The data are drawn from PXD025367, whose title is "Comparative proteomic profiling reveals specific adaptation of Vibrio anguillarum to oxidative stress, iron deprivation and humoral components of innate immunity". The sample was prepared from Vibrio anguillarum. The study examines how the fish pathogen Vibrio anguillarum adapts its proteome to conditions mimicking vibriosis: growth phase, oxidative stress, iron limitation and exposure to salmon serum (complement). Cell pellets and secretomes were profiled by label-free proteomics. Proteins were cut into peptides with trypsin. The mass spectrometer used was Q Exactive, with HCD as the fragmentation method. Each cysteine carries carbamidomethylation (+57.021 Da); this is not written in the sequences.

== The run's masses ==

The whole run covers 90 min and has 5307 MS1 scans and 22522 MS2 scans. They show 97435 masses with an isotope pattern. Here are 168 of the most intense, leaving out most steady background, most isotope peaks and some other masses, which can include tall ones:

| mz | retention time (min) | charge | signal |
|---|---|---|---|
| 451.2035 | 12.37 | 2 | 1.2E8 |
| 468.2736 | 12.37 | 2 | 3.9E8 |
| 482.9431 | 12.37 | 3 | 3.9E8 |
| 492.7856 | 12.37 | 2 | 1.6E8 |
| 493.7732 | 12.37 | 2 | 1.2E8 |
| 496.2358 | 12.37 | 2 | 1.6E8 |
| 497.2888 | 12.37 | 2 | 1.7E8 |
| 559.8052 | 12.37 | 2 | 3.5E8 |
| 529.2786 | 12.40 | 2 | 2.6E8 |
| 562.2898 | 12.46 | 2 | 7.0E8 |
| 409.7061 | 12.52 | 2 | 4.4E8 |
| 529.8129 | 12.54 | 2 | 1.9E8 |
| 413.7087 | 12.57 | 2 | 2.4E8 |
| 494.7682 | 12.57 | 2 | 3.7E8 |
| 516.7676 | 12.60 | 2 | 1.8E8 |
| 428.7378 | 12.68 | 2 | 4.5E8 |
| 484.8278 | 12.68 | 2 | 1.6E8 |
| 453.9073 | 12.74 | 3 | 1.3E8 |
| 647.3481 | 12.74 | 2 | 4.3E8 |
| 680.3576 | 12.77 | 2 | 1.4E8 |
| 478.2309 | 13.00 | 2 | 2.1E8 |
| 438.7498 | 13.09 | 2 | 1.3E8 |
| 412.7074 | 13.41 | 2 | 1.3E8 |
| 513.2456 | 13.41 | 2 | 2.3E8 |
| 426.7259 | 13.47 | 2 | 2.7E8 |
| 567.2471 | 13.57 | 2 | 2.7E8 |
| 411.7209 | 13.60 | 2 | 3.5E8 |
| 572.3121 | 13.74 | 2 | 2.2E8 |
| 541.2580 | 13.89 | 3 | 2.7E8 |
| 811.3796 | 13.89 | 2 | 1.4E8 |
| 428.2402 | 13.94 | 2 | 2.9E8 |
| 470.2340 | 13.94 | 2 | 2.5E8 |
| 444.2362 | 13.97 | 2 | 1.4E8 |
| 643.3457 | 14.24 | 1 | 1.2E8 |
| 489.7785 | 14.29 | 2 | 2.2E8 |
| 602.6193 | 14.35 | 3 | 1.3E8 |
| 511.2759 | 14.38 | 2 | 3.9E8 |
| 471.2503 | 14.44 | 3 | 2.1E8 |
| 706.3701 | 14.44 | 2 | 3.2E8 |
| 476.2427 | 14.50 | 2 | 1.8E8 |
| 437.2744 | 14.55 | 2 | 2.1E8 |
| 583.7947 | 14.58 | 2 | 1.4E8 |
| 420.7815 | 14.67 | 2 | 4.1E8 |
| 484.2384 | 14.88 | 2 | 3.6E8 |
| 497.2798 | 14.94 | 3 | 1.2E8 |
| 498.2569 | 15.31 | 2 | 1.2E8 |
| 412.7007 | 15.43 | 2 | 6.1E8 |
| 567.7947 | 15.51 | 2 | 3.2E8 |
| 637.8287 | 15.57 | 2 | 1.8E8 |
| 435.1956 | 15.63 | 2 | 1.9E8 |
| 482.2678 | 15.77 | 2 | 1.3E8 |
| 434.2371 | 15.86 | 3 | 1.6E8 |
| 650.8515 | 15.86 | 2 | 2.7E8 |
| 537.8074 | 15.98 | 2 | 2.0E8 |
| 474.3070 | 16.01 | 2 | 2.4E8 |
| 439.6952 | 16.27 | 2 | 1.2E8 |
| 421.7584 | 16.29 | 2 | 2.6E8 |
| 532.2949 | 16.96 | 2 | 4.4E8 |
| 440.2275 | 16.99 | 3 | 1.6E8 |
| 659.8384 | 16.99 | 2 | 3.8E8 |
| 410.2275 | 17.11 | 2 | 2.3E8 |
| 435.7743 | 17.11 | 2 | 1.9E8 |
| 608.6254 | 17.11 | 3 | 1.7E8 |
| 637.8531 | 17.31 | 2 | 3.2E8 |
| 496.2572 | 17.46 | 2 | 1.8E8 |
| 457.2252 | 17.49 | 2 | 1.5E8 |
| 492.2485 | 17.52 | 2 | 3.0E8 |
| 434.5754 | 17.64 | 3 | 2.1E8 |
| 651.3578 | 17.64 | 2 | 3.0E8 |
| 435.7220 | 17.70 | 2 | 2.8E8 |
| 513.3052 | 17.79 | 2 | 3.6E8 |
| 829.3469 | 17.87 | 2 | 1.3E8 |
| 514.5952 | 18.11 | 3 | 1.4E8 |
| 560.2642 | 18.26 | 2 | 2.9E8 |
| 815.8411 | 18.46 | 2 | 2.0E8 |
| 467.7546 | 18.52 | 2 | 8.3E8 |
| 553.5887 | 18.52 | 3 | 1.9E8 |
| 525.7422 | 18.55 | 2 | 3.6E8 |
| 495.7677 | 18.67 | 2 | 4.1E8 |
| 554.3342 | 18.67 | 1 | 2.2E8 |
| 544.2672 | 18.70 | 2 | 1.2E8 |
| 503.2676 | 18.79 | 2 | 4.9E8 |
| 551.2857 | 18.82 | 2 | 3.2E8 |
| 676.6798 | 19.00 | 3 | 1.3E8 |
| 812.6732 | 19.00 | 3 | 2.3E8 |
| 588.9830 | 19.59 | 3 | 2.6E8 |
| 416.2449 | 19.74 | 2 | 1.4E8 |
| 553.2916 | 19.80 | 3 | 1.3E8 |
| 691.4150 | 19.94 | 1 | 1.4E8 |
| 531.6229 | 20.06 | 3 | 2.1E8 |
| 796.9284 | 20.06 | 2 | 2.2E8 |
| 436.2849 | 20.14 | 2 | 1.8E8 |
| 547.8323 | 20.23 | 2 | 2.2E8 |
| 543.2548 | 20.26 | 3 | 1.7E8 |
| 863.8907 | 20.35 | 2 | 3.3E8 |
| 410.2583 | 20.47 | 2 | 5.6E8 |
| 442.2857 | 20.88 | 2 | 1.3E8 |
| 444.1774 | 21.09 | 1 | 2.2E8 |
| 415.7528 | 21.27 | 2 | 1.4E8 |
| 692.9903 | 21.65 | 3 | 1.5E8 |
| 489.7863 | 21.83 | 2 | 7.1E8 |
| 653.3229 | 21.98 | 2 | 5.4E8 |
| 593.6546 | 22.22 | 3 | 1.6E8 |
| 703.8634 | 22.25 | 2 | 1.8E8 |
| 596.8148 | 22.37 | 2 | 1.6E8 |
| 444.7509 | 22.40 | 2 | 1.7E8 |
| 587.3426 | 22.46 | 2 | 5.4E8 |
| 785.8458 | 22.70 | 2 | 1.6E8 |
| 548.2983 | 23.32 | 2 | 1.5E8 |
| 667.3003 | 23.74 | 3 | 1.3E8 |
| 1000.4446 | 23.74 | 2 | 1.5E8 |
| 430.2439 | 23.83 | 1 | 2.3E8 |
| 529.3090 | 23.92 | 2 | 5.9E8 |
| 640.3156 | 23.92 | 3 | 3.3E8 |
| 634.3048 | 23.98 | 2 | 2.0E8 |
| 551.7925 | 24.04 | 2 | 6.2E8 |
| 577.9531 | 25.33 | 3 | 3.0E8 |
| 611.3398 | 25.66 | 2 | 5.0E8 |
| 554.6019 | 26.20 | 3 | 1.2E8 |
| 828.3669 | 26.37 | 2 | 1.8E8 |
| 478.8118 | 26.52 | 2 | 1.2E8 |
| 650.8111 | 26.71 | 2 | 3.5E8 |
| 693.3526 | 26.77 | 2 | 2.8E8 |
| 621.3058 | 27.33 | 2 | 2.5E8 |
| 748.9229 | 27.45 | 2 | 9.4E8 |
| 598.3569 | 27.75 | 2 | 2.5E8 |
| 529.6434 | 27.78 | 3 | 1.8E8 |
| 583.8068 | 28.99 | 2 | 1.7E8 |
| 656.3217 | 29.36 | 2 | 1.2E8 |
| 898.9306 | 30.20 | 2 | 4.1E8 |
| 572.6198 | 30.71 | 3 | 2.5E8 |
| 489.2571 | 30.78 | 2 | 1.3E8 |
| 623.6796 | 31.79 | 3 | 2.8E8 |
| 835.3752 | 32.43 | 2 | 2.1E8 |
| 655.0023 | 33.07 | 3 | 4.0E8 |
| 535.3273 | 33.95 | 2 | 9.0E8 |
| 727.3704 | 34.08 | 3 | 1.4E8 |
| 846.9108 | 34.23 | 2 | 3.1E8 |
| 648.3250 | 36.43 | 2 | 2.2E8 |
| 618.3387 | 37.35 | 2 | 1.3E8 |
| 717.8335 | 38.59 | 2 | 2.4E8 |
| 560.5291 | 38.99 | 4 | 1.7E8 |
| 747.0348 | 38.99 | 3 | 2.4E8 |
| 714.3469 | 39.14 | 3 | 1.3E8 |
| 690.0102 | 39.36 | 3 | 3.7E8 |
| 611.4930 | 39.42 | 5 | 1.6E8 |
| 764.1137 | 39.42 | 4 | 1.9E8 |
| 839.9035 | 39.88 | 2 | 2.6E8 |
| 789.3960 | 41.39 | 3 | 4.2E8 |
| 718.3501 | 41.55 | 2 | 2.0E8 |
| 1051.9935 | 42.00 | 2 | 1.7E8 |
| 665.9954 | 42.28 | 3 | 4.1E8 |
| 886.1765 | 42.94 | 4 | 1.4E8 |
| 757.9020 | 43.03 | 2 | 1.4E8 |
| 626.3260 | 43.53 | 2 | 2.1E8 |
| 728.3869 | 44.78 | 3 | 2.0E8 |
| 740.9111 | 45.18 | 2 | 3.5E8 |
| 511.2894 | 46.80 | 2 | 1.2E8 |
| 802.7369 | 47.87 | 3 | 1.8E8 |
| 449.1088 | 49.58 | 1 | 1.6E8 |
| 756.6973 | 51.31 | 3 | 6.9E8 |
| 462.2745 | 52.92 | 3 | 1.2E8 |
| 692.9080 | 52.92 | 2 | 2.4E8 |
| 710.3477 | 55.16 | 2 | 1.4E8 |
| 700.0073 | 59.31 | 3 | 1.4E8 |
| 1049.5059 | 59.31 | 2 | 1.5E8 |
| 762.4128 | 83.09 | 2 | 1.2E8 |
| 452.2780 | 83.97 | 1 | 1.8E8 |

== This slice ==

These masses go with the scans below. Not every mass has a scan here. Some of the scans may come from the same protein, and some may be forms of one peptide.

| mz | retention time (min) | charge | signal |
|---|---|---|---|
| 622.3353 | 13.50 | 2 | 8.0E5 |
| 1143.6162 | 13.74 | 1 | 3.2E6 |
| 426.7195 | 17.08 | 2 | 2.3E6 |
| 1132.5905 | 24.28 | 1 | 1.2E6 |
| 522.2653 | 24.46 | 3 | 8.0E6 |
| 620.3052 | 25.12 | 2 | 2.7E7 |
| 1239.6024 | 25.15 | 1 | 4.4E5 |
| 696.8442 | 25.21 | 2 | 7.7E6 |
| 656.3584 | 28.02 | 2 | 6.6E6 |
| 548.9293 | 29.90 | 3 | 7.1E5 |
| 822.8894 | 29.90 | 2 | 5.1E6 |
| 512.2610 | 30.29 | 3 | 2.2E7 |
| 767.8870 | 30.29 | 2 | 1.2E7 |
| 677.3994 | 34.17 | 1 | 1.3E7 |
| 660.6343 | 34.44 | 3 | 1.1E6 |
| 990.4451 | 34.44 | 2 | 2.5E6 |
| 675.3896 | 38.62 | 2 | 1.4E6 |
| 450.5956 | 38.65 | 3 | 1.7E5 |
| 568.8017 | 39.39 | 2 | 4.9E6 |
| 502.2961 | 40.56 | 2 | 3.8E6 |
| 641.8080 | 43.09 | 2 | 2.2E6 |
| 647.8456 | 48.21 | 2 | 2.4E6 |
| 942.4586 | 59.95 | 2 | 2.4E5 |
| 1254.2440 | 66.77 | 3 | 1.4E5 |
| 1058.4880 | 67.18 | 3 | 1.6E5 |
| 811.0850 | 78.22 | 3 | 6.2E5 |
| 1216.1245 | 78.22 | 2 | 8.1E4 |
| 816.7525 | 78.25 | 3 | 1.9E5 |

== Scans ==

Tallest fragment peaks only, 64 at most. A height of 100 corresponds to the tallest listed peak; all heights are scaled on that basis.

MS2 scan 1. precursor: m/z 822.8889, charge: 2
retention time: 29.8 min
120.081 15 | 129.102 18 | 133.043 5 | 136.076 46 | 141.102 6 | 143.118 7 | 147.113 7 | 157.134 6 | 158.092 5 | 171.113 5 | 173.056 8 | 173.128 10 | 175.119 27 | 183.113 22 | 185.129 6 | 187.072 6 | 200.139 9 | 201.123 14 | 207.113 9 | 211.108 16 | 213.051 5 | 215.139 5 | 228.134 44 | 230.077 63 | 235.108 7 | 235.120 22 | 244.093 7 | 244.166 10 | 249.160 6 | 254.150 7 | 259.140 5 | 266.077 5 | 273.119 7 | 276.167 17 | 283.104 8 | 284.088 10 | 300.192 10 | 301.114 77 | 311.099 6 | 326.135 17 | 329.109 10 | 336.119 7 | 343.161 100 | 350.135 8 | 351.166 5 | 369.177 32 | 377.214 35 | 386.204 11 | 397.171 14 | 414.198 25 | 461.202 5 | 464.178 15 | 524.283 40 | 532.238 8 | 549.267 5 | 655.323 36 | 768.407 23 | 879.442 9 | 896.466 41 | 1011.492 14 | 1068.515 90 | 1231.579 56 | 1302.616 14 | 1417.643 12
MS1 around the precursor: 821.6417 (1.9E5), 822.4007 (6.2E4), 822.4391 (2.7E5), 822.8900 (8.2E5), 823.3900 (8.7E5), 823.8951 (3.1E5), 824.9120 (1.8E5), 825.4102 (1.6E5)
Explained peaks:
  175.119 y1 +R
  276.167 y2 +T
  377.214 y3 +T
  524.283 y4 +F
  655.323 y5 +M
  768.407 y6 +L
  896.466 y7 +Q
  1011.492 y8 +D
  1068.515 y9 +G
  1231.579 y10 +Y
  1302.616 y11 +A
  1417.643 y12 +D
  228.134 b2 +IN
  343.161 b3 +D
  414.198 b4 +A
  158.092 y1-NH3
  259.140 y2-NH3
  879.442 y7-NH3
  211.108 b2-NH3
  326.135 b3-NH3
  397.171 b4-NH3
  200.139 a2
  386.204 a4
  173.056 internal GD
  187.072 internal DA
  207.113 internal AY-CO
  230.077 internal ND
  235.108 internal AY
  244.093 internal DQ
  301.114 internal NDA
  336.119 internal YGD
  350.135 internal DAY
  464.178 internal NDAY
  120.081 imm(F)
  136.076 imm(Y)
Candidates:
* INDAYGDQLMFTTR (99%)
Protein: Uncharacterized protein (DYL72_13765, A0A1Q1GE77)

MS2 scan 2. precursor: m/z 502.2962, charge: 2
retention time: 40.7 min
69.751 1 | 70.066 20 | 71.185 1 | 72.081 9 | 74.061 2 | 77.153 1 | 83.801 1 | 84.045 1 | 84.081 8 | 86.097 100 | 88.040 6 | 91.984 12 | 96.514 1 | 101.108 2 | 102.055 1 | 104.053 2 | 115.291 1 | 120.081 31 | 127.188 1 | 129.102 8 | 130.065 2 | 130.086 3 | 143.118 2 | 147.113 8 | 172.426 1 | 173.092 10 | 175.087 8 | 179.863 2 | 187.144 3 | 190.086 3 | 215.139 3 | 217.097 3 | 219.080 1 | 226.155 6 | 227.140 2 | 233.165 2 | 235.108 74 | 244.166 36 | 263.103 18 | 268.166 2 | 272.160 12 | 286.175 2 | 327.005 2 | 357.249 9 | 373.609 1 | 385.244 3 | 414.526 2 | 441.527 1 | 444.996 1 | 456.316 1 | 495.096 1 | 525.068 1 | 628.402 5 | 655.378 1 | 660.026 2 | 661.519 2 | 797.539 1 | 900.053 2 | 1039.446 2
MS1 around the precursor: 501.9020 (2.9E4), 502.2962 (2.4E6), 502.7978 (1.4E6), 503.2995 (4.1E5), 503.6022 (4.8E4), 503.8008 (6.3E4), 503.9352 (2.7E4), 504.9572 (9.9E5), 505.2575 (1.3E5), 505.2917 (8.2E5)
Explained peaks:
  147.113 y1 +K
  244.166 y2 +P
  357.249 y3 +L
  456.316 y4 +V
  628.402 y6 +TA
  263.103 b2 +DF
  129.102 y1-H2O
  130.086 y1-NH3
  226.155 y2-H2O
  227.140 y2-NH3
  88.040 a1
  235.108 a2
  173.092 internal TA
  187.144 internal IT-CO
  215.139 internal IT
  268.166 internal ITA-H2O
  272.160 internal TAV
  286.175 internal ITA
  385.244 internal ITAV
  70.066 imm(P)
  72.081 imm(V)
  74.061 imm(T)
  84.081 imm(K-NH3)
  86.097 imm(L/I)
  101.108 imm(K)
  120.081 imm(F)
Candidates:
* DFITAVLPK (99%)
Protein: Sec translocon accessory complex subunit YajC (yajC, A0A191W203)

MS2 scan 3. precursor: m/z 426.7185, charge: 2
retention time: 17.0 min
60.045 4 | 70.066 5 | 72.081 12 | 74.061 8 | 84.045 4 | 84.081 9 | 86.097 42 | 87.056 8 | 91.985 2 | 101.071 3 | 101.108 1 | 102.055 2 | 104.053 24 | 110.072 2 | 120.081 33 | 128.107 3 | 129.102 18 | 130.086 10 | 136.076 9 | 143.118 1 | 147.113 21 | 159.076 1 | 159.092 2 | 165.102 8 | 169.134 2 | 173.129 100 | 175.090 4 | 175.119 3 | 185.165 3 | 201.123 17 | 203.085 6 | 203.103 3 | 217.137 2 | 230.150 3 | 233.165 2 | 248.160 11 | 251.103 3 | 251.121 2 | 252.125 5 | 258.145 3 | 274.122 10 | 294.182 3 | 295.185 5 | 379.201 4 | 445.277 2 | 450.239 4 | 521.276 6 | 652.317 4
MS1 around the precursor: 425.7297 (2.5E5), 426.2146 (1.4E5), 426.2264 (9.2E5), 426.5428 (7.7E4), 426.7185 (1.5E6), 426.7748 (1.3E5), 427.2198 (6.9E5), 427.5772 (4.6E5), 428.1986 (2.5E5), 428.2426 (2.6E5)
Explained peaks:
  147.113 y1 +K
  248.160 y2 +T
  379.201 y3 +M
  450.239 y4 +A
  521.276 y5 +A
  652.317 y6 +M
  201.123 b2 +SL
  129.102 y1-H2O
  130.086 y1-NH3
  230.150 y2-H2O
  60.045 a1
  173.129 a2
  175.090 internal MA-CO
  203.085 internal MA
  274.122 internal MAA
  74.061 imm(T)
  84.081 imm(K-NH3)
  86.097 imm(L/I)
  101.108 imm(K)
  104.053 imm(M)
Candidates:
* SLMAAMTK (90%)
Protein: Sec translocon accessory complex subunit YajC (yajC, A0A191W203)

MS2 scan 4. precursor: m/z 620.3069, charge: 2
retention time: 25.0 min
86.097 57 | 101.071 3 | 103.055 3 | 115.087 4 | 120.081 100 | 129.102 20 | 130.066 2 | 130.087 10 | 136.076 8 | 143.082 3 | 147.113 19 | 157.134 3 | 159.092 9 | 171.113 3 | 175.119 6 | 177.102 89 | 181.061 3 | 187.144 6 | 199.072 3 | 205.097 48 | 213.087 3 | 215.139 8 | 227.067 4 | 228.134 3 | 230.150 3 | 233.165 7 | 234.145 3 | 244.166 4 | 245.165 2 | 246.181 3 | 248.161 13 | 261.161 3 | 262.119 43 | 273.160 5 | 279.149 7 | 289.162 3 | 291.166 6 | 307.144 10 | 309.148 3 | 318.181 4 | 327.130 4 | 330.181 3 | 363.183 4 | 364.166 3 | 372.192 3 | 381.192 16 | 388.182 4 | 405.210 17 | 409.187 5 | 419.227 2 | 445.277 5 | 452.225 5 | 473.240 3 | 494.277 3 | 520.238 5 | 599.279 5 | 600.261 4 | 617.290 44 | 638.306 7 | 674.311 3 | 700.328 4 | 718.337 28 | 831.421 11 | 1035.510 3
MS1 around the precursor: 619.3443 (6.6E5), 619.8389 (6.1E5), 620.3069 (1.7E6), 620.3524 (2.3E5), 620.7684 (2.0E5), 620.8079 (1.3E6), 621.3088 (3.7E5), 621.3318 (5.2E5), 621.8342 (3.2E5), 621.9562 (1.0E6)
Explained peaks:
  147.113 y1 +K
  234.145 y2 +S
  291.166 y3 +G
  405.210 y4 +N
  520.238 y5 +D
  617.290 y6 +P
  309.148 y6²⁺
  718.337 y7 +T
  831.421 y8 +I
  1035.510 y10 +GF
  205.097 b2 +GF
  262.119 b3 +G
  409.187 b4 +F
  129.102 y1-H2O
  130.087 y1-NH3
  388.182 y4-NH3
  599.279 y6-H2O
  600.261 y6-NH3
  700.328 y7-H2O
  177.102 a2
  381.192 a4
  187.144 internal IT-CO
  213.087 internal PD
  215.139 internal IT
  233.165 internal FI-CO
  261.161 internal FI
  318.181 internal GFI
  327.130 internal PDN
  419.227 internal GFIT
  86.097 imm(L/I)
  120.081 imm(F)
Candidates:
* GFGFITPDNGSK (99%)
Protein: Cold-shock protein (DYL72_19585, A0A191W7U3)

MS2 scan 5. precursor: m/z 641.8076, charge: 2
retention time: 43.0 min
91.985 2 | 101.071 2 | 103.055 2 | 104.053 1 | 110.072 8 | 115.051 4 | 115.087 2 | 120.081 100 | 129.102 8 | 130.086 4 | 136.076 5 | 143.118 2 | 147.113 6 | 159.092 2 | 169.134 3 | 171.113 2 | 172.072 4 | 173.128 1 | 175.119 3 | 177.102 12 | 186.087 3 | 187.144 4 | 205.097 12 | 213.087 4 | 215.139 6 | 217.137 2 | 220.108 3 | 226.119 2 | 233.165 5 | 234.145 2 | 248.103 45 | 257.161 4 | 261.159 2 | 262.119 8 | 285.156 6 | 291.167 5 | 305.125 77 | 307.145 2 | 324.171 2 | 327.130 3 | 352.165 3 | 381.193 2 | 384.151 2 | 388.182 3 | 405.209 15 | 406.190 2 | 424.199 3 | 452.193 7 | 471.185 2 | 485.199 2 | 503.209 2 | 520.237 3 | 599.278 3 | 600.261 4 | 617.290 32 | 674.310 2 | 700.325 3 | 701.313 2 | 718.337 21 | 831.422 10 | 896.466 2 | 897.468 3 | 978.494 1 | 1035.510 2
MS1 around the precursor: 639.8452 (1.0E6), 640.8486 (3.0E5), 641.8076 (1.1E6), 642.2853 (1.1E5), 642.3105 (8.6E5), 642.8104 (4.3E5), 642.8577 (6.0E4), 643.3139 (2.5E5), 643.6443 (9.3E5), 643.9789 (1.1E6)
Compared with scan 4, the neutral mass is about 43.00 Da heavier. Recurring here: that scan's y2, y3, y4, y5, y6, y7, y8 and y10. Shifted by that mass: scan 4's b2 to 248.103, b3 to 305.125, b4 to 452.193.
Explained peaks:
  147.113 y1 +K
  234.145 y2 +S
  291.167 y3 +G
  405.209 y4 +N
  520.237 y5 +D
  617.290 y6 +P
  718.337 y7 +T
  831.422 y8 +I
  978.494 y9 +F
  1035.510 y10 +G
  248.103 b2 +[Carbamyl]-GF
  305.125 b3 +G
  452.193 b4 +F
  129.102 y1-H2O
  130.086 y1-NH3
  388.182 y4-NH3
  503.209 y5-NH3
  599.278 y6-H2O
  600.261 y6-NH3
  700.325 y7-H2O
  701.313 y7-NH3
  220.108 a2
  424.199 a4
  172.072 internal NG
  177.102 internal FG-CO
  187.144 internal IT-CO
  205.097 internal FG
  213.087 internal PD
  215.139 internal IT
  233.165 internal FI-CO
  261.159 internal FI
  327.130 internal PDN
  352.165 internal FGF
  384.151 internal PDNG
  471.185 internal PDNGS
  120.081 imm(F)
Candidates:
* [Carbamyl]-GFGFITPDNGSK (90%)
Protein: Cold-shock protein (DYL72_19585, A0A191W7U3)

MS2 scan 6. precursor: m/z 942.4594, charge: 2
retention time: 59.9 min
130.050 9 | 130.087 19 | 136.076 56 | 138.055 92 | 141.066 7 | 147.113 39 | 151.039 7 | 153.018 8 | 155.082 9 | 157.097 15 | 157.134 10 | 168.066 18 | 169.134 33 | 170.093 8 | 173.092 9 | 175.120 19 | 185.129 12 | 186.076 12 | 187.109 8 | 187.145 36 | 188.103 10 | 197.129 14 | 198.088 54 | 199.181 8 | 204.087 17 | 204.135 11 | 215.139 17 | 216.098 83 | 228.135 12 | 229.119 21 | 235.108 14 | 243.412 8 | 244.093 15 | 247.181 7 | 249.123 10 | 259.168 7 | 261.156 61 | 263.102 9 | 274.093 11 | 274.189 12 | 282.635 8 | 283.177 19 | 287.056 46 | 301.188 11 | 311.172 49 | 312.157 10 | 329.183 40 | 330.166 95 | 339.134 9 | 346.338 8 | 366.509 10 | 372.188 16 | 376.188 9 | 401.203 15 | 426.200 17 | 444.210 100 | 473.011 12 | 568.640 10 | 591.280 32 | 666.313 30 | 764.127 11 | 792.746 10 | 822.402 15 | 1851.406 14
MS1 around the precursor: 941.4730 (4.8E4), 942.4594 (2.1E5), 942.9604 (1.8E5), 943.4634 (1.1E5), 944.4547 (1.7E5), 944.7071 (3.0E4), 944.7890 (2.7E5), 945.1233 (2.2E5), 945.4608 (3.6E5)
Explained peaks: none
Candidates: not identified

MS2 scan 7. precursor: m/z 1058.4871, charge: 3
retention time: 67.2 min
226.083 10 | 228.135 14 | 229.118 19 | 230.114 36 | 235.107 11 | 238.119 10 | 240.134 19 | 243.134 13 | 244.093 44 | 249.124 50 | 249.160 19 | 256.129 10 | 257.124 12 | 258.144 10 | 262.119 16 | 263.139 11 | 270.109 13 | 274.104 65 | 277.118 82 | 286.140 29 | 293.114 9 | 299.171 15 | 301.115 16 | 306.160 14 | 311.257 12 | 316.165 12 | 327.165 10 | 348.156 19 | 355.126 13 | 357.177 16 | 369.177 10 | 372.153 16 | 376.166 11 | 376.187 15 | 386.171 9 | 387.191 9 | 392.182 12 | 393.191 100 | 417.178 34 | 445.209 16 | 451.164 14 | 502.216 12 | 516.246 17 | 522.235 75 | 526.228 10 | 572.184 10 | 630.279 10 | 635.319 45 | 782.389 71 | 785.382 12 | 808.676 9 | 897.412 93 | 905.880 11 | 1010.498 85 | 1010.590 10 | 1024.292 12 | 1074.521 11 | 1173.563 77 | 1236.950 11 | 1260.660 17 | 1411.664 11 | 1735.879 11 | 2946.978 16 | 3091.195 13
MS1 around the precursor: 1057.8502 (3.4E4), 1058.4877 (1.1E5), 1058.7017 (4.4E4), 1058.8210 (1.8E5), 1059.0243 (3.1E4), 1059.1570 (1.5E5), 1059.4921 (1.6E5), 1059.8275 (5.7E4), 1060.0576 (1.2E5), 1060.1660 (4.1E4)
Explained peaks:
  306.160 y2 +MR
  393.191 y3 +S
  522.235 y4 +E
  635.319 y5 +L
  782.389 y6 +F
  897.412 y7 +D
  1010.498 y8 +L
  1173.563 y9 +Y
  277.118 b2 +FE
  348.156 b3 +A
  376.166 y3-NH3
  1411.664 y11-H2O
  417.178 b4-H2O
  516.246 b5-H2O
  249.124 a2
  229.118 internal DI
  240.134 internal ASV-H2O
  243.134 internal LE
  244.093 internal DQ
  257.124 internal QQ
  258.144 internal ASV
  262.119 internal FN
  263.139 internal YV
  274.104 internal TGD
  286.140 internal GDI
  293.114 internal EY
  301.115 internal NGE
  357.177 internal IDQ
  372.153 internal DQQ
  376.187 internal LDF
  387.191 internal EASV
  392.182 internal EYV
Candidates:
* FEASVFNGEYVTGDIDQQYLDFLESMR (90%)
Protein: Amidophosphoribosyltransferase (purF, A0A191W2M1)

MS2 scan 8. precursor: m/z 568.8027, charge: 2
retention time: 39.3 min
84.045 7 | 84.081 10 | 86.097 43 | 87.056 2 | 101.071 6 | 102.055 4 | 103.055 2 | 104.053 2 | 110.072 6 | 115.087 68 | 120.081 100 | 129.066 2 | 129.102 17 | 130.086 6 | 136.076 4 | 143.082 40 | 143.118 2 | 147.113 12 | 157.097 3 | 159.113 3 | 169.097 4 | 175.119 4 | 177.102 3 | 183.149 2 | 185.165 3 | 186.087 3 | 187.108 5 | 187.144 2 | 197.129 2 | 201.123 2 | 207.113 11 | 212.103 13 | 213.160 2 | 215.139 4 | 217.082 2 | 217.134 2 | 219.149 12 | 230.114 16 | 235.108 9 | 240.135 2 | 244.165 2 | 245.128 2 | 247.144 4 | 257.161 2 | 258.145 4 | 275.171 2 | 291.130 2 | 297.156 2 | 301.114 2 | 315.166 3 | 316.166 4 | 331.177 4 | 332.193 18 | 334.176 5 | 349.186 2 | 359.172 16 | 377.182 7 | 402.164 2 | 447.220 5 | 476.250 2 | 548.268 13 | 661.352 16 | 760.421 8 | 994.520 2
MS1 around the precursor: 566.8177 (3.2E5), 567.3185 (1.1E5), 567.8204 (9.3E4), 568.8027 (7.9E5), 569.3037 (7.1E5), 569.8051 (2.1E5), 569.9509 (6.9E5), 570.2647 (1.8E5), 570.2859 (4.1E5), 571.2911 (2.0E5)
Explained peaks:
  147.113 y1 +K
  275.171 y2 +Q
  332.193 y3 +G
  447.220 y4 +D
  548.268 y5 +T
  661.352 y6 +I
  331.177 y6²⁺
  760.421 y7 +V
  994.520 y9 +SF
  143.082 b1 +[Carbamyl]-V
  230.114 b2 +S
  377.182 b3 +F
  476.250 b4 +V
  129.102 y1-H2O
  130.086 y1-NH3
  257.161 y2-H2O
  258.145 y2-NH3
  315.166 y3-NH3
  212.103 b2-H2O
  359.172 b3-H2O
  115.087 a1
  349.186 a3
  185.165 internal VI-CO
  186.087 internal GQ
  187.144 internal IT-CO
  197.129 internal IT-H2O
  207.113 internal SF-CO
  213.160 internal VI
  215.139 internal IT
  217.082 internal TD
  219.149 internal FV-CO
  235.108 internal SF
  247.144 internal FV
  301.114 internal DGQ
  316.166 internal SFV-H2O
  334.176 internal SFV
  402.164 internal TDGQ
  84.045 imm(Q-NH3)
  84.081 imm(K-NH3)
  86.097 imm(L/I)
  101.071 imm(Q)
  120.081 imm(F)
Candidates:
* [Carbamyl]-VSFVITDGQK (90%)
Protein: Cold-shock protein (DYL72_19585, A0A191W7U3)

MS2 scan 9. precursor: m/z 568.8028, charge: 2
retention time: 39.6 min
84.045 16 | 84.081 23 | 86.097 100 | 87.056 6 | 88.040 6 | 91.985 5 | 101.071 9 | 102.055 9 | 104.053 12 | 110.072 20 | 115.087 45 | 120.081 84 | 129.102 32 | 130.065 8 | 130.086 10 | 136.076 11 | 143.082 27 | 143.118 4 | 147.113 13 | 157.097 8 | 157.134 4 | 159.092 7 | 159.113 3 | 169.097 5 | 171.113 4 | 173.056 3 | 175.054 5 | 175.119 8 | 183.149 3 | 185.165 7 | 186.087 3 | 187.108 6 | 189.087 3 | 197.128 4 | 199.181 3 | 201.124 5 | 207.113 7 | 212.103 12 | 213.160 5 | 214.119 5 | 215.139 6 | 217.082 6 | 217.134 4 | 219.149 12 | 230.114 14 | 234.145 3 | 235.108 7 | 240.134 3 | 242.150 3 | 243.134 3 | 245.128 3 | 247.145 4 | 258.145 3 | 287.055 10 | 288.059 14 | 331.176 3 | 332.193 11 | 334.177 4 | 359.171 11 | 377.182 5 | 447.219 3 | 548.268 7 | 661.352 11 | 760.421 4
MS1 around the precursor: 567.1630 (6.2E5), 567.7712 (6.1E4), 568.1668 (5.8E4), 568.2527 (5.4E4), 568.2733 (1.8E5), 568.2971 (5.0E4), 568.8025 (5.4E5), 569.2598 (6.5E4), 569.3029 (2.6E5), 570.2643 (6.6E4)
Same precursor as scan 8 and at about the same time. The peaks in common include that scan's b3, y1, y3, y4, y5, y6, y6²⁺ and y7.
Explained peaks:
  147.113 y1 +K
  332.193 y3 +GQ
  447.219 y4 +D
  548.268 y5 +T
  661.352 y6 +I
  331.176 y6²⁺
  760.421 y7 +V
  143.082 b1 +[Carbamyl]-V
  230.114 b2 +S
  377.182 b3 +F
  129.102 y1-H2O
  130.086 y1-NH3
  258.145 y2-NH3
  212.103 b2-H2O
  359.171 b3-H2O
  115.087 a1
  173.056 internal DG
  185.165 internal VI-CO
  186.087 internal GQ
  189.087 internal TD-CO
  197.128 internal IT-H2O
  207.113 internal SF-CO
  213.160 internal VI
  215.139 internal IT
  217.082 internal TD
  219.149 internal FV-CO
  235.108 internal SF
  247.145 internal FV
  334.177 internal SFV
  84.045 imm(Q-NH3)
  84.081 imm(K-NH3)
  86.097 imm(L/I)
  88.040 imm(D)
  101.071 imm(Q)
  120.081 imm(F)
Candidates:
* [Carbamyl]-VSFVITDGQK (85%)
* none of these (15%)
Protein: Cold-shock protein (DYL72_19585, A0A191W7U3)

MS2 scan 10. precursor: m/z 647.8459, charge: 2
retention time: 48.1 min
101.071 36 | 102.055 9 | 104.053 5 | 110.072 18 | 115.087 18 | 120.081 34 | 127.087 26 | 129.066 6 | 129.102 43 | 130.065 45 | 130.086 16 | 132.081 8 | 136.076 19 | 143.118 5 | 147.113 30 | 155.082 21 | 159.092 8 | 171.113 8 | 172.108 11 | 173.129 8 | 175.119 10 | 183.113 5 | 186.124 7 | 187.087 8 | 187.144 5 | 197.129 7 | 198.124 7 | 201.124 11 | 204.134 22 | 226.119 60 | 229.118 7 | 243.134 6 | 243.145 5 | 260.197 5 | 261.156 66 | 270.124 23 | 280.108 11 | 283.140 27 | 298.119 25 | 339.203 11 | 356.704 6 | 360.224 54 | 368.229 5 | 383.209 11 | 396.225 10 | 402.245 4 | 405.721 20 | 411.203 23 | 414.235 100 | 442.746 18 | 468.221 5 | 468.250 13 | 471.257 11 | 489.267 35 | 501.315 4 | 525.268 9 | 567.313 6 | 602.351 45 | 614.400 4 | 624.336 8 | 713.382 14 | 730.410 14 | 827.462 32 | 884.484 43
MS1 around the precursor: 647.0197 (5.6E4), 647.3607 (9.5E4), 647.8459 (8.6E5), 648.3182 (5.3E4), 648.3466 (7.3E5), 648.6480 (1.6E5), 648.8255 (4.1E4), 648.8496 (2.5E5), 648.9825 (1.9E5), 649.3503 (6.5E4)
Explained peaks:
  147.113 y1 +K
  204.134 y2 +G
  261.156 y3 +G
  360.224 y4 +V
  489.267 y5 +E
  602.351 y6 +L
  730.410 y7 +Q
  827.462 y8 +P
  414.235 y8²⁺
  884.484 y9 +G
  442.746 y9²⁺
  298.119 b2 +[Gln->pyro-Glu]-QW
  411.203 b3 +L
  468.221 b4 +G
  129.102 y1-H2O
  130.086 y1-NH3
  186.124 y2-H2O
  243.145 y3-H2O
  471.257 y5-H2O
  713.382 y7-NH3
  356.704 y7-H2O²⁺
  405.721 y8-NH3²⁺
  280.108 b2-H2O
  270.124 a2
  383.209 a3
  127.087 internal GP-CO
  143.118 internal LG-CO
  155.082 internal GP
  171.113 internal LG
  198.124 internal PQ-CO
  201.124 internal EV-CO
  226.119 internal PQ
  229.118 internal EV
  243.134 internal LE
  283.140 internal GPQ
  339.203 internal PQL
  396.225 internal LGPQ
  567.313 internal PQLEV
  624.336 internal PQLEVG
  101.071 imm(Q)
  102.055 imm(E)
  159.092 imm(W)
Candidates:
* [Gln->pyro-Glu]-QWLGPQLEVGGK (99%)
Protein: Uncharacterized protein (DYL72_13765, A0A1Q1GE77)

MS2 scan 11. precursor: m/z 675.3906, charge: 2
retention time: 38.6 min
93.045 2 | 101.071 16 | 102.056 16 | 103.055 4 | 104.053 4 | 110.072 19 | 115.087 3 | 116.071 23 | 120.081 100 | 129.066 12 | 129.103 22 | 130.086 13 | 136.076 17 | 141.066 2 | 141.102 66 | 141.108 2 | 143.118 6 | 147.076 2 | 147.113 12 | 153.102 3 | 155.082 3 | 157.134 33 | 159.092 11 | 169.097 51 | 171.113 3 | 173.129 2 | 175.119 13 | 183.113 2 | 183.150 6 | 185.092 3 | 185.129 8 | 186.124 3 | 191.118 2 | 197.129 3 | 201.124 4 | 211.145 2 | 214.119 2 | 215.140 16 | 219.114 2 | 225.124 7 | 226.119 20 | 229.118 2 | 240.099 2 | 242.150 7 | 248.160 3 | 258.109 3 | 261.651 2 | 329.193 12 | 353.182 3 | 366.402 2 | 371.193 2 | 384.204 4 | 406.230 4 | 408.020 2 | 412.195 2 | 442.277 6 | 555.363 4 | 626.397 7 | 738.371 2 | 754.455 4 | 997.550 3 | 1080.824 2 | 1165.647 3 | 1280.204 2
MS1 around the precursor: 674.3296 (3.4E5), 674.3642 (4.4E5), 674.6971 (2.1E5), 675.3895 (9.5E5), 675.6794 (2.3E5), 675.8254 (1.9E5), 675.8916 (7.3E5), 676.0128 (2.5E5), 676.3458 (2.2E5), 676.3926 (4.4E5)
Explained peaks:
  175.119 y1 +R
  329.193 y3 +GP
  442.277 y4 +L
  555.363 y5 +I
  626.397 y6 +A
  754.455 y7 +Q
  997.550 y9 +GW
  1165.647 y11 +PA
  185.129 b2 +AI
  157.134 a2
  101.071 imm(Q)
  159.092 imm(W)
Candidates:
* AIPAGWQAILGPR (99%)
Protein: MbtH family protein (ERJ77_04675, A0AAW4B8C2)

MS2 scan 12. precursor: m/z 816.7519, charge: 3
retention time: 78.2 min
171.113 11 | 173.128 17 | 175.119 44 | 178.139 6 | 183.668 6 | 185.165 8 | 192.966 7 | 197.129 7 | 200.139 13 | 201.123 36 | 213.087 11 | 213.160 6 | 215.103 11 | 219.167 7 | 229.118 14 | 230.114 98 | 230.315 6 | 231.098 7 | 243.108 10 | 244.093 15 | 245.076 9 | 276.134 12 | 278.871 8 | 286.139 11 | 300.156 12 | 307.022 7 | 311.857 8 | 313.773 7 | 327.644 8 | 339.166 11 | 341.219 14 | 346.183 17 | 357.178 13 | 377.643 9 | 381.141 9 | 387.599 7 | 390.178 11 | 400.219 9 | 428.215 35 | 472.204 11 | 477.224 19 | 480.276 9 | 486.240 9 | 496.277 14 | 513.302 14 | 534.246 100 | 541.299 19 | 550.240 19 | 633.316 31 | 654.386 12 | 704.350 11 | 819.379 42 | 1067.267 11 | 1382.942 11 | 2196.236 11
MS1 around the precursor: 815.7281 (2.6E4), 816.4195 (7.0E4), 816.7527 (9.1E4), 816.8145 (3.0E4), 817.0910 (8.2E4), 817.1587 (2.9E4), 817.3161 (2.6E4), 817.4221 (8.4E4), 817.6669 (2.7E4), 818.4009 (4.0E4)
Explained peaks:
  175.119 y1 +R
  346.183 y3 +GN
  550.240 y5 +GM[Oxidation]
  171.113 b2 +IG
  357.178 b4 +AD
  428.215 b5 +A
  541.299 b6 +L
  654.386 b7 +I
  486.240 y5-CH4SO
  339.166 b4-H2O
  400.219 a5
  513.302 a6
  244.093 internal GAD
  286.139 internal VDA
  300.156 internal DAL
  390.178 internal FQN
  472.204 internal NLED
Candidates:
* IGADALIFQNLEDLVDAVGM[Oxidation]GNR selected as M+1 (90%)
Protein: Amidophosphoribosyltransferase (purF, A0A191W2M1)

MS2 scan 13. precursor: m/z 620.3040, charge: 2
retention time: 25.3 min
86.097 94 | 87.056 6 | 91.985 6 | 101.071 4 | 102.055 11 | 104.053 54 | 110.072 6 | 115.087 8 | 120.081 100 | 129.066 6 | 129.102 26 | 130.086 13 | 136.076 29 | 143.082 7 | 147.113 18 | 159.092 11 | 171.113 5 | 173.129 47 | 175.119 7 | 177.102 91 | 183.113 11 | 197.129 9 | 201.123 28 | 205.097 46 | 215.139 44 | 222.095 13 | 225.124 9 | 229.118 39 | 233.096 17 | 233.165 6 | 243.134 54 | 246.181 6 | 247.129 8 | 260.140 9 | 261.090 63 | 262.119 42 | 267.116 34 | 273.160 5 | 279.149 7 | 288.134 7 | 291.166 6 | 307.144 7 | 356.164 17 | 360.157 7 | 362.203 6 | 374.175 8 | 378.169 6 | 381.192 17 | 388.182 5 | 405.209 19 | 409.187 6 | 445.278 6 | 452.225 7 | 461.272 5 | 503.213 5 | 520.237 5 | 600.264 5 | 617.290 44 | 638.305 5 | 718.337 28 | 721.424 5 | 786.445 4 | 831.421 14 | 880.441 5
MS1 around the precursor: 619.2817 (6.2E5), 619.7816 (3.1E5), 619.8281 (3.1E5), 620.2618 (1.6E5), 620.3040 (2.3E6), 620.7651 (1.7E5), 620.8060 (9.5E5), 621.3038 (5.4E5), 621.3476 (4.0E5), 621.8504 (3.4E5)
Same precursor as scan 4 and at about the same time. Shared peaks include that scan's b4, y1, y3, y4, y5, y6, y7 and y8.
Explained peaks:
  147.113 y1 +K
  291.166 y3 +GS
  405.209 y4 +N
  520.237 y5 +D
  617.290 y6 +P
  718.337 y7 +T
  831.421 y8 +I
  205.097 b2 +GF
  262.119 b3 +G
  409.187 b4 +F
  129.102 y1-H2O
  130.086 y1-NH3
  388.182 y4-NH3
  503.213 y5-NH3
  600.264 y6-NH3
  177.102 a2
  381.192 a4
  197.129 internal IT-H2O
  215.139 internal IT
  86.097 imm(L/I)
  87.056 imm(N)
  120.081 imm(F)
Candidates:
* GFGFITPDNGSK (99%)
Protein: Cold-shock protein (DYL72_19585, A0A191W7U3)

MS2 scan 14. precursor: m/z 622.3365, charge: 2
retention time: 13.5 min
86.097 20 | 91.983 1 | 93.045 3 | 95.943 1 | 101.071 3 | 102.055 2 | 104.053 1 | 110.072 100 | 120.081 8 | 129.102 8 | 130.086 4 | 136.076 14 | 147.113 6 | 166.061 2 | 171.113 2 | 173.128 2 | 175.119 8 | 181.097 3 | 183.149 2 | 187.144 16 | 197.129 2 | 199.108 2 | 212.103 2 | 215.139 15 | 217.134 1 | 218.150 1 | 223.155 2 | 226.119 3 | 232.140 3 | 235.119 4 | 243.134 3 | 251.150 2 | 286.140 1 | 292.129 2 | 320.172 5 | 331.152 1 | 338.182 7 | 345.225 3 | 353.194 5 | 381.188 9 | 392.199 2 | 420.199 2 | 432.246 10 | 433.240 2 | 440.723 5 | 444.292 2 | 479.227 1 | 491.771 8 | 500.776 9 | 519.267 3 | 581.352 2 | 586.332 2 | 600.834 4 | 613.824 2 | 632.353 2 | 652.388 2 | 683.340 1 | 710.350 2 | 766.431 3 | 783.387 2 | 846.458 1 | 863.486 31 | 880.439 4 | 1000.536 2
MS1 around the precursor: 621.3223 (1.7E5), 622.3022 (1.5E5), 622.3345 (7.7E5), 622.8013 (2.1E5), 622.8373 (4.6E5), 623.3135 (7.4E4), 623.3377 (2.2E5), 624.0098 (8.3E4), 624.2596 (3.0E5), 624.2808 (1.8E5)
Explained peaks:
  175.119 y1 +R
  232.140 y2 +G
  345.225 y3 +I
  444.292 y4 +V
  581.352 y5 +H
  652.388 y6 +A
  766.431 y7 +N
  863.486 y8 +P
  432.246 y8²⁺
  1000.536 y9 +H
  500.776 y9²⁺
  381.188 b3 +[Carbamyl]-SIH
  846.458 y8-NH3
  226.119 b2-H2O
  353.194 a3
  613.824 parent-NH3²⁺
  171.113 internal IG
  212.103 internal PN
  223.155 internal IH-CO
  235.119 internal HP
  251.150 internal IH
  420.199 internal HPNA
  519.267 internal PNAHV
  632.353 internal PNAHVI
  86.097 imm(L/I)
  110.072 imm(H)
Candidates:
* [Carbamyl]-SIHPNAHVIGR (85%)
* none of these (15%)
Protein: Uncharacterized protein (DYL72_13765, A0A1Q1GE77)

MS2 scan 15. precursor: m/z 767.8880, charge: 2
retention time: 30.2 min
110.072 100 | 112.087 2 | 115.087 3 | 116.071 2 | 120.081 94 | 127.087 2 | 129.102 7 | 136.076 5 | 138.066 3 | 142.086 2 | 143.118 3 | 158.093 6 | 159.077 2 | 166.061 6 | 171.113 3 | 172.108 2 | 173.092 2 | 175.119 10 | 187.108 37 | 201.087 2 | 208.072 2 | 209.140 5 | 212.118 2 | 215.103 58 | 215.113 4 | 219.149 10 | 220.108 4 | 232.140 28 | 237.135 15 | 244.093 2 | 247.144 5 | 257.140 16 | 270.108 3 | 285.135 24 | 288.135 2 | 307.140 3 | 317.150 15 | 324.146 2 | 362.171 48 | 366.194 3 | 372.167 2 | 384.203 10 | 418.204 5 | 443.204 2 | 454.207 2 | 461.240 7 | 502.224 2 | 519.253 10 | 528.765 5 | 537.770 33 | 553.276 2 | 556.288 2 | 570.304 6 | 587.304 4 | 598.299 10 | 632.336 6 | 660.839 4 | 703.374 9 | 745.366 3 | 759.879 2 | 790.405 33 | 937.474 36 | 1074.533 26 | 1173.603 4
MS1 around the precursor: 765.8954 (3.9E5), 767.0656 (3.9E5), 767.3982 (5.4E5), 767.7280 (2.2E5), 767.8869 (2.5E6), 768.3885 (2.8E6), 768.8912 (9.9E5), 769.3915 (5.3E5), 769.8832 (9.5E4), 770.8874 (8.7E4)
Explained peaks:
  175.119 y1 +R
  232.140 y2 +G
  418.204 y4 +GE
  519.253 y5 +T
  632.336 y6 +I
  703.374 y7 +A
  790.405 y8 +S
  937.474 y9 +F
  1074.533 y10 +H
  537.770 y10²⁺
  1173.603 y11 +V
  587.304 y11²⁺
  660.839 y12²⁺ +F
  215.103 b2 +DV
  362.171 b3 +F
  461.240 b4 +V
  598.299 b5 +H
  745.366 b6 +F
  158.093 y1-NH3
  215.113 y2-NH3
  502.224 y5-NH3
  528.765 y10-H2O²⁺
  187.108 a2
  570.304 a5
  159.077 internal SA
  209.140 internal VH-CO
  219.149 internal VF-CO
  237.135 internal VH
  244.093 internal GEG
  247.144 internal VF
  257.140 internal HF-CO
  285.135 internal HF
  372.167 internal HFS
  384.203 internal FVH
  443.204 internal HFSA
  110.072 imm(H)
  112.087 imm(R-NH3)
  120.081 imm(F)
Candidates:
* DVFVHFSAITGEGR (99%)
Protein: Cold-shock protein (DYL72_19585, A0A191W7U3)

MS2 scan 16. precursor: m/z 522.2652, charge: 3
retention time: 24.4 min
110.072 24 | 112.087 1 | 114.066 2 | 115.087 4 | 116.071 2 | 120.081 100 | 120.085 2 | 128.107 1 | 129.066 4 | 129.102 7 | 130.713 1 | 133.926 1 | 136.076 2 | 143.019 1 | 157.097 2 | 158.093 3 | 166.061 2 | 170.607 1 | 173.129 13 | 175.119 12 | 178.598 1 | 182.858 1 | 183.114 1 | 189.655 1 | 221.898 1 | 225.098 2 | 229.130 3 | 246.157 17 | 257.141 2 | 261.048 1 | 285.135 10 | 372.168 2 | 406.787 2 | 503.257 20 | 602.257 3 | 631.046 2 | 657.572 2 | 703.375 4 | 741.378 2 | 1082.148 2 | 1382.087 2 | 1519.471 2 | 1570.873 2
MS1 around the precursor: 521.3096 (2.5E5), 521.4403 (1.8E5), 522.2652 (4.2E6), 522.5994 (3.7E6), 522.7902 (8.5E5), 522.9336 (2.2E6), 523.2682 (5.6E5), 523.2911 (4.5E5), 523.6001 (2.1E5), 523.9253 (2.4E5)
Explained peaks:
  175.119 y1 +R
  246.157 y2 +A
  503.257 y5 +GAE
  703.375 y7 +SL
  285.135 b2 +FH
  372.168 b3 +S
  602.257 b5 +TE
  158.093 y1-NH3
  229.130 y2-NH3
  257.141 a2
  129.066 internal GA
  225.098 internal HS
  110.072 imm(H)
  112.087 imm(R-NH3)
  120.081 imm(F)
Candidates:
* FHSTELFSLGAEAR (99%)
Protein: Uncharacterized protein (DYL72_13765, A0A1Q1GE77)

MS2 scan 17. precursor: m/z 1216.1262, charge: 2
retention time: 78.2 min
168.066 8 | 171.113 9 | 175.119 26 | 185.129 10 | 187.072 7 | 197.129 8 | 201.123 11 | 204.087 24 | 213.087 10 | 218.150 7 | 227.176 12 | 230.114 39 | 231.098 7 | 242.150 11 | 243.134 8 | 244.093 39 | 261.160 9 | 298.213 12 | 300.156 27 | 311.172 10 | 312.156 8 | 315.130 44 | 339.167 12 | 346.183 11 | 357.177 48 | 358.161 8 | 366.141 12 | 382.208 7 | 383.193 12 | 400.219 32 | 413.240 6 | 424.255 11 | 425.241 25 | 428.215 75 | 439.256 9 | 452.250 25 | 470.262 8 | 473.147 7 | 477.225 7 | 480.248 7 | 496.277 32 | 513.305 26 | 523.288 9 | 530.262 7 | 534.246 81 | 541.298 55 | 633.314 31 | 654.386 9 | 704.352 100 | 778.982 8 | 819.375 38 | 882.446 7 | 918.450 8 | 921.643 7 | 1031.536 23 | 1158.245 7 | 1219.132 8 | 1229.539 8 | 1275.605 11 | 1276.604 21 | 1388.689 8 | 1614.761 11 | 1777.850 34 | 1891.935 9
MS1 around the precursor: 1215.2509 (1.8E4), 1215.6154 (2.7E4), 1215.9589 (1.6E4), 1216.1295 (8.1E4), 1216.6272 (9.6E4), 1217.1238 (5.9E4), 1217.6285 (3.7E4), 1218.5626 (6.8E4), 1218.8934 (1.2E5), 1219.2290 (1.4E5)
Explained peaks:
  175.119 y1 +R
  346.183 y3 +GN
  477.225 y4 +M
  534.246 y5 +G
  633.314 y6 +V
  704.352 y7 +A
  819.375 y8 +D
  918.450 y9 +V
  1031.536 y10 +L
  1275.605 y12 +ED
  1388.689 y13 +L
  1777.850 y16 +FQN
  171.113 b2 +IG
  242.150 b3 +A
  357.177 b4 +D
  428.215 b5 +A
  541.298 b6 +L
  654.386 b7 +I
  339.167 b4-H2O
  523.288 b6-H2O
  400.219 a5
  513.305 a6
  185.129 internal AL
  187.072 internal AD
  227.176 internal LI
  243.134 internal LE
  244.093 internal GAD
  261.160 internal IF
  298.213 internal ALI
  300.156 internal DAL
  315.130 internal GADA
  358.161 internal LED
  413.240 internal DALI
Candidates:
* IGADALIFQNLEDLVDAVGMGNR (99%)
Protein: Amidophosphoribosyltransferase (purF, A0A191W2M1)

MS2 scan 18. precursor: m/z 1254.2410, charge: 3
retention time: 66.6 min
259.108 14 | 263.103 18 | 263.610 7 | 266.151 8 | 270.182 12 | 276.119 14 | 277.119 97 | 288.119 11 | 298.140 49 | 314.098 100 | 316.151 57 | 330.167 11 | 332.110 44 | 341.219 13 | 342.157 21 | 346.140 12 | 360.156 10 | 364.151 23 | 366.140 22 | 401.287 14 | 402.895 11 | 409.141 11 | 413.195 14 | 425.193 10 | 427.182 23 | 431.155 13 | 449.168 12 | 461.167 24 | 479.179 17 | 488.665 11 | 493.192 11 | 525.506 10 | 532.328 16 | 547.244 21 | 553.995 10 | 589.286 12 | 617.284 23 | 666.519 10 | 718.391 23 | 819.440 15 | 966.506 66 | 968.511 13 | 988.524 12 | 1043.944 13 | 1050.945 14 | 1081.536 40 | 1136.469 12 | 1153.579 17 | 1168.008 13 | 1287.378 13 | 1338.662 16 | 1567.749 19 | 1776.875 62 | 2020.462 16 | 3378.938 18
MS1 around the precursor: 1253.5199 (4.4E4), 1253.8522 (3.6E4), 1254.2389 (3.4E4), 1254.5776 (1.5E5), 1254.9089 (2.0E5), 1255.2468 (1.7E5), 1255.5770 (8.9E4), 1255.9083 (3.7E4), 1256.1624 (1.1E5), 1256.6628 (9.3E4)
Explained peaks:
  401.287 y3 +LLR
  532.328 y4 +M
  718.391 y6 +GE
  819.440 y7 +T
  966.506 y8 +F
  1081.536 y9 +D
  1338.662 y11 +WA
  1776.875 y15
  316.151 b3 +IDS
  298.140 b3-H2O
  427.182 b4-H2O
  288.119 internal TGE
  314.098 internal DSE-H2O
  332.110 internal DSE
  342.157 internal GFH
  346.140 internal SEF-H2O
  364.151 internal SEF
  413.195 internal GFHA
  449.168 internal FEGD
  479.179 internal DSEF
  493.192 internal SEFE
Candidates:
* IDSEFEGDFDAAAGFGFHAPINNWADFTGEMLLR (90%)
Protein: Uncharacterized protein (DYL72_13765, A0A1Q1GE77)

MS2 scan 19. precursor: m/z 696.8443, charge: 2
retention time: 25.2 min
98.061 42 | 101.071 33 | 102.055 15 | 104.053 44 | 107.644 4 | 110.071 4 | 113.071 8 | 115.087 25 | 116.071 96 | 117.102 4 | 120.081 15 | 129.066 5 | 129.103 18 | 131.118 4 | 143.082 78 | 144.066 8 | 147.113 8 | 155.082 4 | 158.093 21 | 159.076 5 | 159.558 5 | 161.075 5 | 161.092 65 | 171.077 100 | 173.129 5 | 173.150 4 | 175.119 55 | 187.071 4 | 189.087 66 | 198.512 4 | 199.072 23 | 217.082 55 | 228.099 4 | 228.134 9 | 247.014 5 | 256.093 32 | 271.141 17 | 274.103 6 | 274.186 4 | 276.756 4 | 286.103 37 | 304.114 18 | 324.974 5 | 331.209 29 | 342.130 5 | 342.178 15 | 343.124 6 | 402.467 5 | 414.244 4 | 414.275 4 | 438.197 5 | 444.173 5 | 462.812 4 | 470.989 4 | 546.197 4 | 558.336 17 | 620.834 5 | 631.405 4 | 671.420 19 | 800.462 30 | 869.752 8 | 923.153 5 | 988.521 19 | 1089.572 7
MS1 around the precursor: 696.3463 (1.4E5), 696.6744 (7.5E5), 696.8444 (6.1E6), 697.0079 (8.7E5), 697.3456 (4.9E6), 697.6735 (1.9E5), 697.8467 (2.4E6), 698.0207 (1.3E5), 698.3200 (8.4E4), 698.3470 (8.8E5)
Explained peaks:
  175.119 y1 +R
  274.186 y2 +V
  331.209 y3 +G
  558.336 y5 +NL
  671.420 y6 +L
  800.462 y7 +E
  988.521 y9 +GM
  1089.572 y10 +T
  189.087 b2 +ST
  304.114 b3 +D
  158.093 y1-NH3
  171.077 b2-H2O
  286.103 b3-H2O
  444.173 b5-H2O
  161.092 a2
  159.076 internal TG
  199.072 internal TD-H2O
  217.082 internal TD
  228.134 internal LN
  256.093 internal DTG-H2O
  274.103 internal DTG
  102.055 imm(E)
  104.053 imm(M)
Candidates:
* STDTGMELNLGVR (99%)
Protein: Uncharacterized protein (DYL72_13765, A0A1Q1GE77)

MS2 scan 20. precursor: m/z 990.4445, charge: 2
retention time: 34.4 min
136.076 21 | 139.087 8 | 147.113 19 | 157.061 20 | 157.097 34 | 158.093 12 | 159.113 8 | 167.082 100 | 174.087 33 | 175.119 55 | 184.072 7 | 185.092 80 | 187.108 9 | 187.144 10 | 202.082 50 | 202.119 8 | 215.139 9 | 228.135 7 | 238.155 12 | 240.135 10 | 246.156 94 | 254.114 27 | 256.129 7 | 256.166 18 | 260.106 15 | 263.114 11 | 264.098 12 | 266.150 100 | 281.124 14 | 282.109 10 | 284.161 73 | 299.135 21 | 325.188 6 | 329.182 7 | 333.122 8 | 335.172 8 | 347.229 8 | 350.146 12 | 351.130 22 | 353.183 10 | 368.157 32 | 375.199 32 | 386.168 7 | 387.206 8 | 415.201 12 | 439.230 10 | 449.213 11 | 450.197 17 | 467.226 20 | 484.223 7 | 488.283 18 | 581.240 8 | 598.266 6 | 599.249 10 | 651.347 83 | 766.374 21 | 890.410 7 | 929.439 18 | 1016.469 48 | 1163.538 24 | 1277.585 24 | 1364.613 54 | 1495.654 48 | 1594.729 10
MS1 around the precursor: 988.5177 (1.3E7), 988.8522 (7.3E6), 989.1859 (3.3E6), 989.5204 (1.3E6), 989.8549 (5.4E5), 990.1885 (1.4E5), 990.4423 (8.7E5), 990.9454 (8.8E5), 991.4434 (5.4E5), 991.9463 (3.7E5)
Explained peaks:
  175.119 y1 +R
  246.156 y2 +A
  375.199 y3 +E
  488.283 y4 +I
  651.347 y5 +Y
  766.374 y6 +D
  929.439 y7 +Y
  1016.469 y8 +S
  1163.538 y9 +F
  1277.585 y10 +N
  1364.613 y11 +S
  1495.654 y12 +M
  1594.729 y13 +V
  202.082 b2 +NS
  299.135 b3 +P
  386.168 b4 +S
  158.093 y1-NH3
  184.072 b2-H2O
  281.124 b3-H2O
  282.109 b3-NH3
  368.157 b4-H2O
  467.226 b5-H2O
  598.266 b6-H2O
  599.249 b6-NH3
  174.087 a2
  157.097 internal SP-CO
  159.113 internal SV-CO
  167.082 internal SP-H2O
  185.092 internal SP
  187.108 internal SV
  266.150 internal PSV-H2O
  284.161 internal PSV
  333.122 internal MSN
  415.201 internal PSVM
  136.076 imm(Y)
Candidates:
* NSPSVMSNFSYDYIEAR (99%)
Protein: Uncharacterized protein (DYL72_13765, A0A1Q1GE77)

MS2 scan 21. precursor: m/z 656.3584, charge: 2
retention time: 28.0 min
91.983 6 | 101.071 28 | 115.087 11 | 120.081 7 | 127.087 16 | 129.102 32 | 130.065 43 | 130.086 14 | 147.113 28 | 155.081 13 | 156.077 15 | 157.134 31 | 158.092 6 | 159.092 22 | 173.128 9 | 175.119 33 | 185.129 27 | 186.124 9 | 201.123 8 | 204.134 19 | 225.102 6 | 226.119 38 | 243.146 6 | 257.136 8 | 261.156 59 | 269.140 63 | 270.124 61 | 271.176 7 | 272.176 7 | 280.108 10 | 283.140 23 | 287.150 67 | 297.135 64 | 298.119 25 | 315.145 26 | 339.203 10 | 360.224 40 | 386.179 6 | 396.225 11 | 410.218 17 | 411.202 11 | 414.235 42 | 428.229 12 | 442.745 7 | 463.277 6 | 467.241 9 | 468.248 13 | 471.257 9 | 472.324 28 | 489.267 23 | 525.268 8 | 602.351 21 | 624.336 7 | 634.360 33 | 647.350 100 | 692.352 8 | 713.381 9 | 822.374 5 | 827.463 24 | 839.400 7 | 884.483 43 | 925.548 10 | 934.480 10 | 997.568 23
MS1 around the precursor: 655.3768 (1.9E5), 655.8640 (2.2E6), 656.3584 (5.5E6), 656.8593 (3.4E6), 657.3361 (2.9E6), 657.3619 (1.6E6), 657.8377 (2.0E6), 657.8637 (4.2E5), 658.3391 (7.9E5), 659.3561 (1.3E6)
Compared with scan 10, the neutral mass is about 17.02 Da heavier. The peaks in common include that scan's y3, y4, y5, y6, y8, y8²⁺, y9 and y9²⁺. Shifted by that mass: that scan's b2 to 315.145, b3 to 428.229.
Explained peaks:
  147.113 y1 +K
  204.134 y2 +G
  261.156 y3 +G
  360.224 y4 +V
  489.267 y5 +E
  602.351 y6 +L
  827.463 y8 +PQ
  414.235 y8²⁺
  884.483 y9 +G
  442.745 y9²⁺
  997.568 y10 +L
  315.145 b2 +QW
  428.229 b3 +L
  129.102 y1-H2O
  130.086 y1-NH3
  186.124 y2-H2O
  243.146 y3-H2O
  471.257 y5-H2O
  713.381 y7-NH3
  297.135 b2-H2O
  298.119 b2-NH3
  410.218 b3-H2O
  411.202 b3-NH3
  467.241 b4-H2O
  692.352 b6-H2O
  934.480 b8-H2O
  101.071 a1
  287.150 a2
  647.350 parent-H2O²⁺
  127.087 internal GP-CO
  155.081 internal GP
  226.119 internal PQ
  283.140 internal GPQ
  339.203 internal PQL
  396.225 internal LGPQ
  468.248 internal PQLE
  624.336 internal PQLEVG
  159.092 imm(W)
Candidates:
* QWLGPQLEVGGK (99%)
Protein: Uncharacterized protein (DYL72_13765, A0A1Q1GE77)

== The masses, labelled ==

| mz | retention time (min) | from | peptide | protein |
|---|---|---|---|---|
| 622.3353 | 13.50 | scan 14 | [Carbamyl]-SIHPNAHVIGR | Uncharacterized protein (A0A1Q1GE77) |
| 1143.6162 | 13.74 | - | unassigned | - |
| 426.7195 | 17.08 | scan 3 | SLMAAMTK | yajC |
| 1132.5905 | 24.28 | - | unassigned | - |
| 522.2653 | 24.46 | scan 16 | FHSTELFSLGAEAR | Uncharacterized protein (A0A1Q1GE77) |
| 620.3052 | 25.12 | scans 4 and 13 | GFGFITPDNGSK | Cold-shock protein (A0A191W7U3) |
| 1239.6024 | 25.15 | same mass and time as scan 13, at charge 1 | GFGFITPDNGSK | Cold-shock protein (A0A191W7U3) |
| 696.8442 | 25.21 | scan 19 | STDTGMELNLGVR | Uncharacterized protein (A0A1Q1GE77) |
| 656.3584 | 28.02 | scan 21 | QWLGPQLEVGGK | Uncharacterized protein (A0A1Q1GE77) |
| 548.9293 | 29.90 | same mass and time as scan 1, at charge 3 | INDAYGDQLMFTTR | Uncharacterized protein (A0A1Q1GE77) |
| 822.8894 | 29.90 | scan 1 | INDAYGDQLMFTTR | Uncharacterized protein (A0A1Q1GE77) |
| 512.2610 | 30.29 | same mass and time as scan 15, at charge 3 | DVFVHFSAITGEGR | Cold-shock protein (A0A191W7U3) |
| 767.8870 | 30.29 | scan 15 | DVFVHFSAITGEGR | Cold-shock protein (A0A191W7U3) |
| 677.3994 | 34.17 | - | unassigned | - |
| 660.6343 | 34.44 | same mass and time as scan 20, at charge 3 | NSPSVMSNFSYDYIEAR | Uncharacterized protein (A0A1Q1GE77) |
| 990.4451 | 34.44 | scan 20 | NSPSVMSNFSYDYIEAR | Uncharacterized protein (A0A1Q1GE77) |
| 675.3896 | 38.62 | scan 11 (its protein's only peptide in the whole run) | AIPAGWQAILGPR | MbtH family protein (A0AAW4B8C2) (rests on one peptide) |
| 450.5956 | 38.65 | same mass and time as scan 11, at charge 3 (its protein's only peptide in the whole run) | AIPAGWQAILGPR | MbtH family protein (A0AAW4B8C2) (rests on one peptide) |
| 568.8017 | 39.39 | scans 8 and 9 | [Carbamyl]-VSFVITDGQK | Cold-shock protein (A0A191W7U3) |
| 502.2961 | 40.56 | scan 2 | DFITAVLPK | yajC |
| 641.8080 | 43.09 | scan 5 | [Carbamyl]-GFGFITPDNGSK | Cold-shock protein (A0A191W7U3) |
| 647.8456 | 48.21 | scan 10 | [Gln->pyro-Glu]-QWLGPQLEVGGK | Uncharacterized protein (A0A1Q1GE77) |
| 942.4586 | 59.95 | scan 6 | unassigned | - |
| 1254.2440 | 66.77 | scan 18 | IDSEFEGDFDAAAGFGFHAPINNWADFTGEMLLR | Uncharacterized protein (A0A1Q1GE77) |
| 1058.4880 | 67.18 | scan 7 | FEASVFNGEYVTGDIDQQYLDFLESMR | purF |
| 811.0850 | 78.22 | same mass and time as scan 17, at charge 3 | IGADALIFQNLEDLVDAVGMGNR | purF |
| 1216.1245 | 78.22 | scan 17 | IGADALIFQNLEDLVDAVGMGNR | purF |
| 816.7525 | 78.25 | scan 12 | IGADALIFQNLEDLVDAVGM[Oxidation]GNR selected as M+1 | purF |

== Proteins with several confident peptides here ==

- Scans 1, 10, 14, 16, 18, 19, 20 and 21: 7 peptides of Uncharacterized protein (DYL72_13765, A0A1Q1GE77). These scans cover residues 24-40, 55-99, 108-132 and 152-179 of its 182 residues.
- Scans 2 and 3: 2 peptides of Sec translocon accessory complex subunit YajC (yajC, A0A191W203). These scans cover residues 50-57 and 96-104 of its 110 residues.
- Scans 4, 5, 8, 9, 13 and 15: 3 peptides of Cold-shock protein (DYL72_19585, A0A191W7U3). These scans cover residues 17-42 and 51-60 of its 70 residues.
- Scans 7, 12 and 17: 2 peptides of Amidophosphoribosyltransferase (purF, A0A191W2M1). These scans cover residues 427-449 and 454-480 of its 504 residues.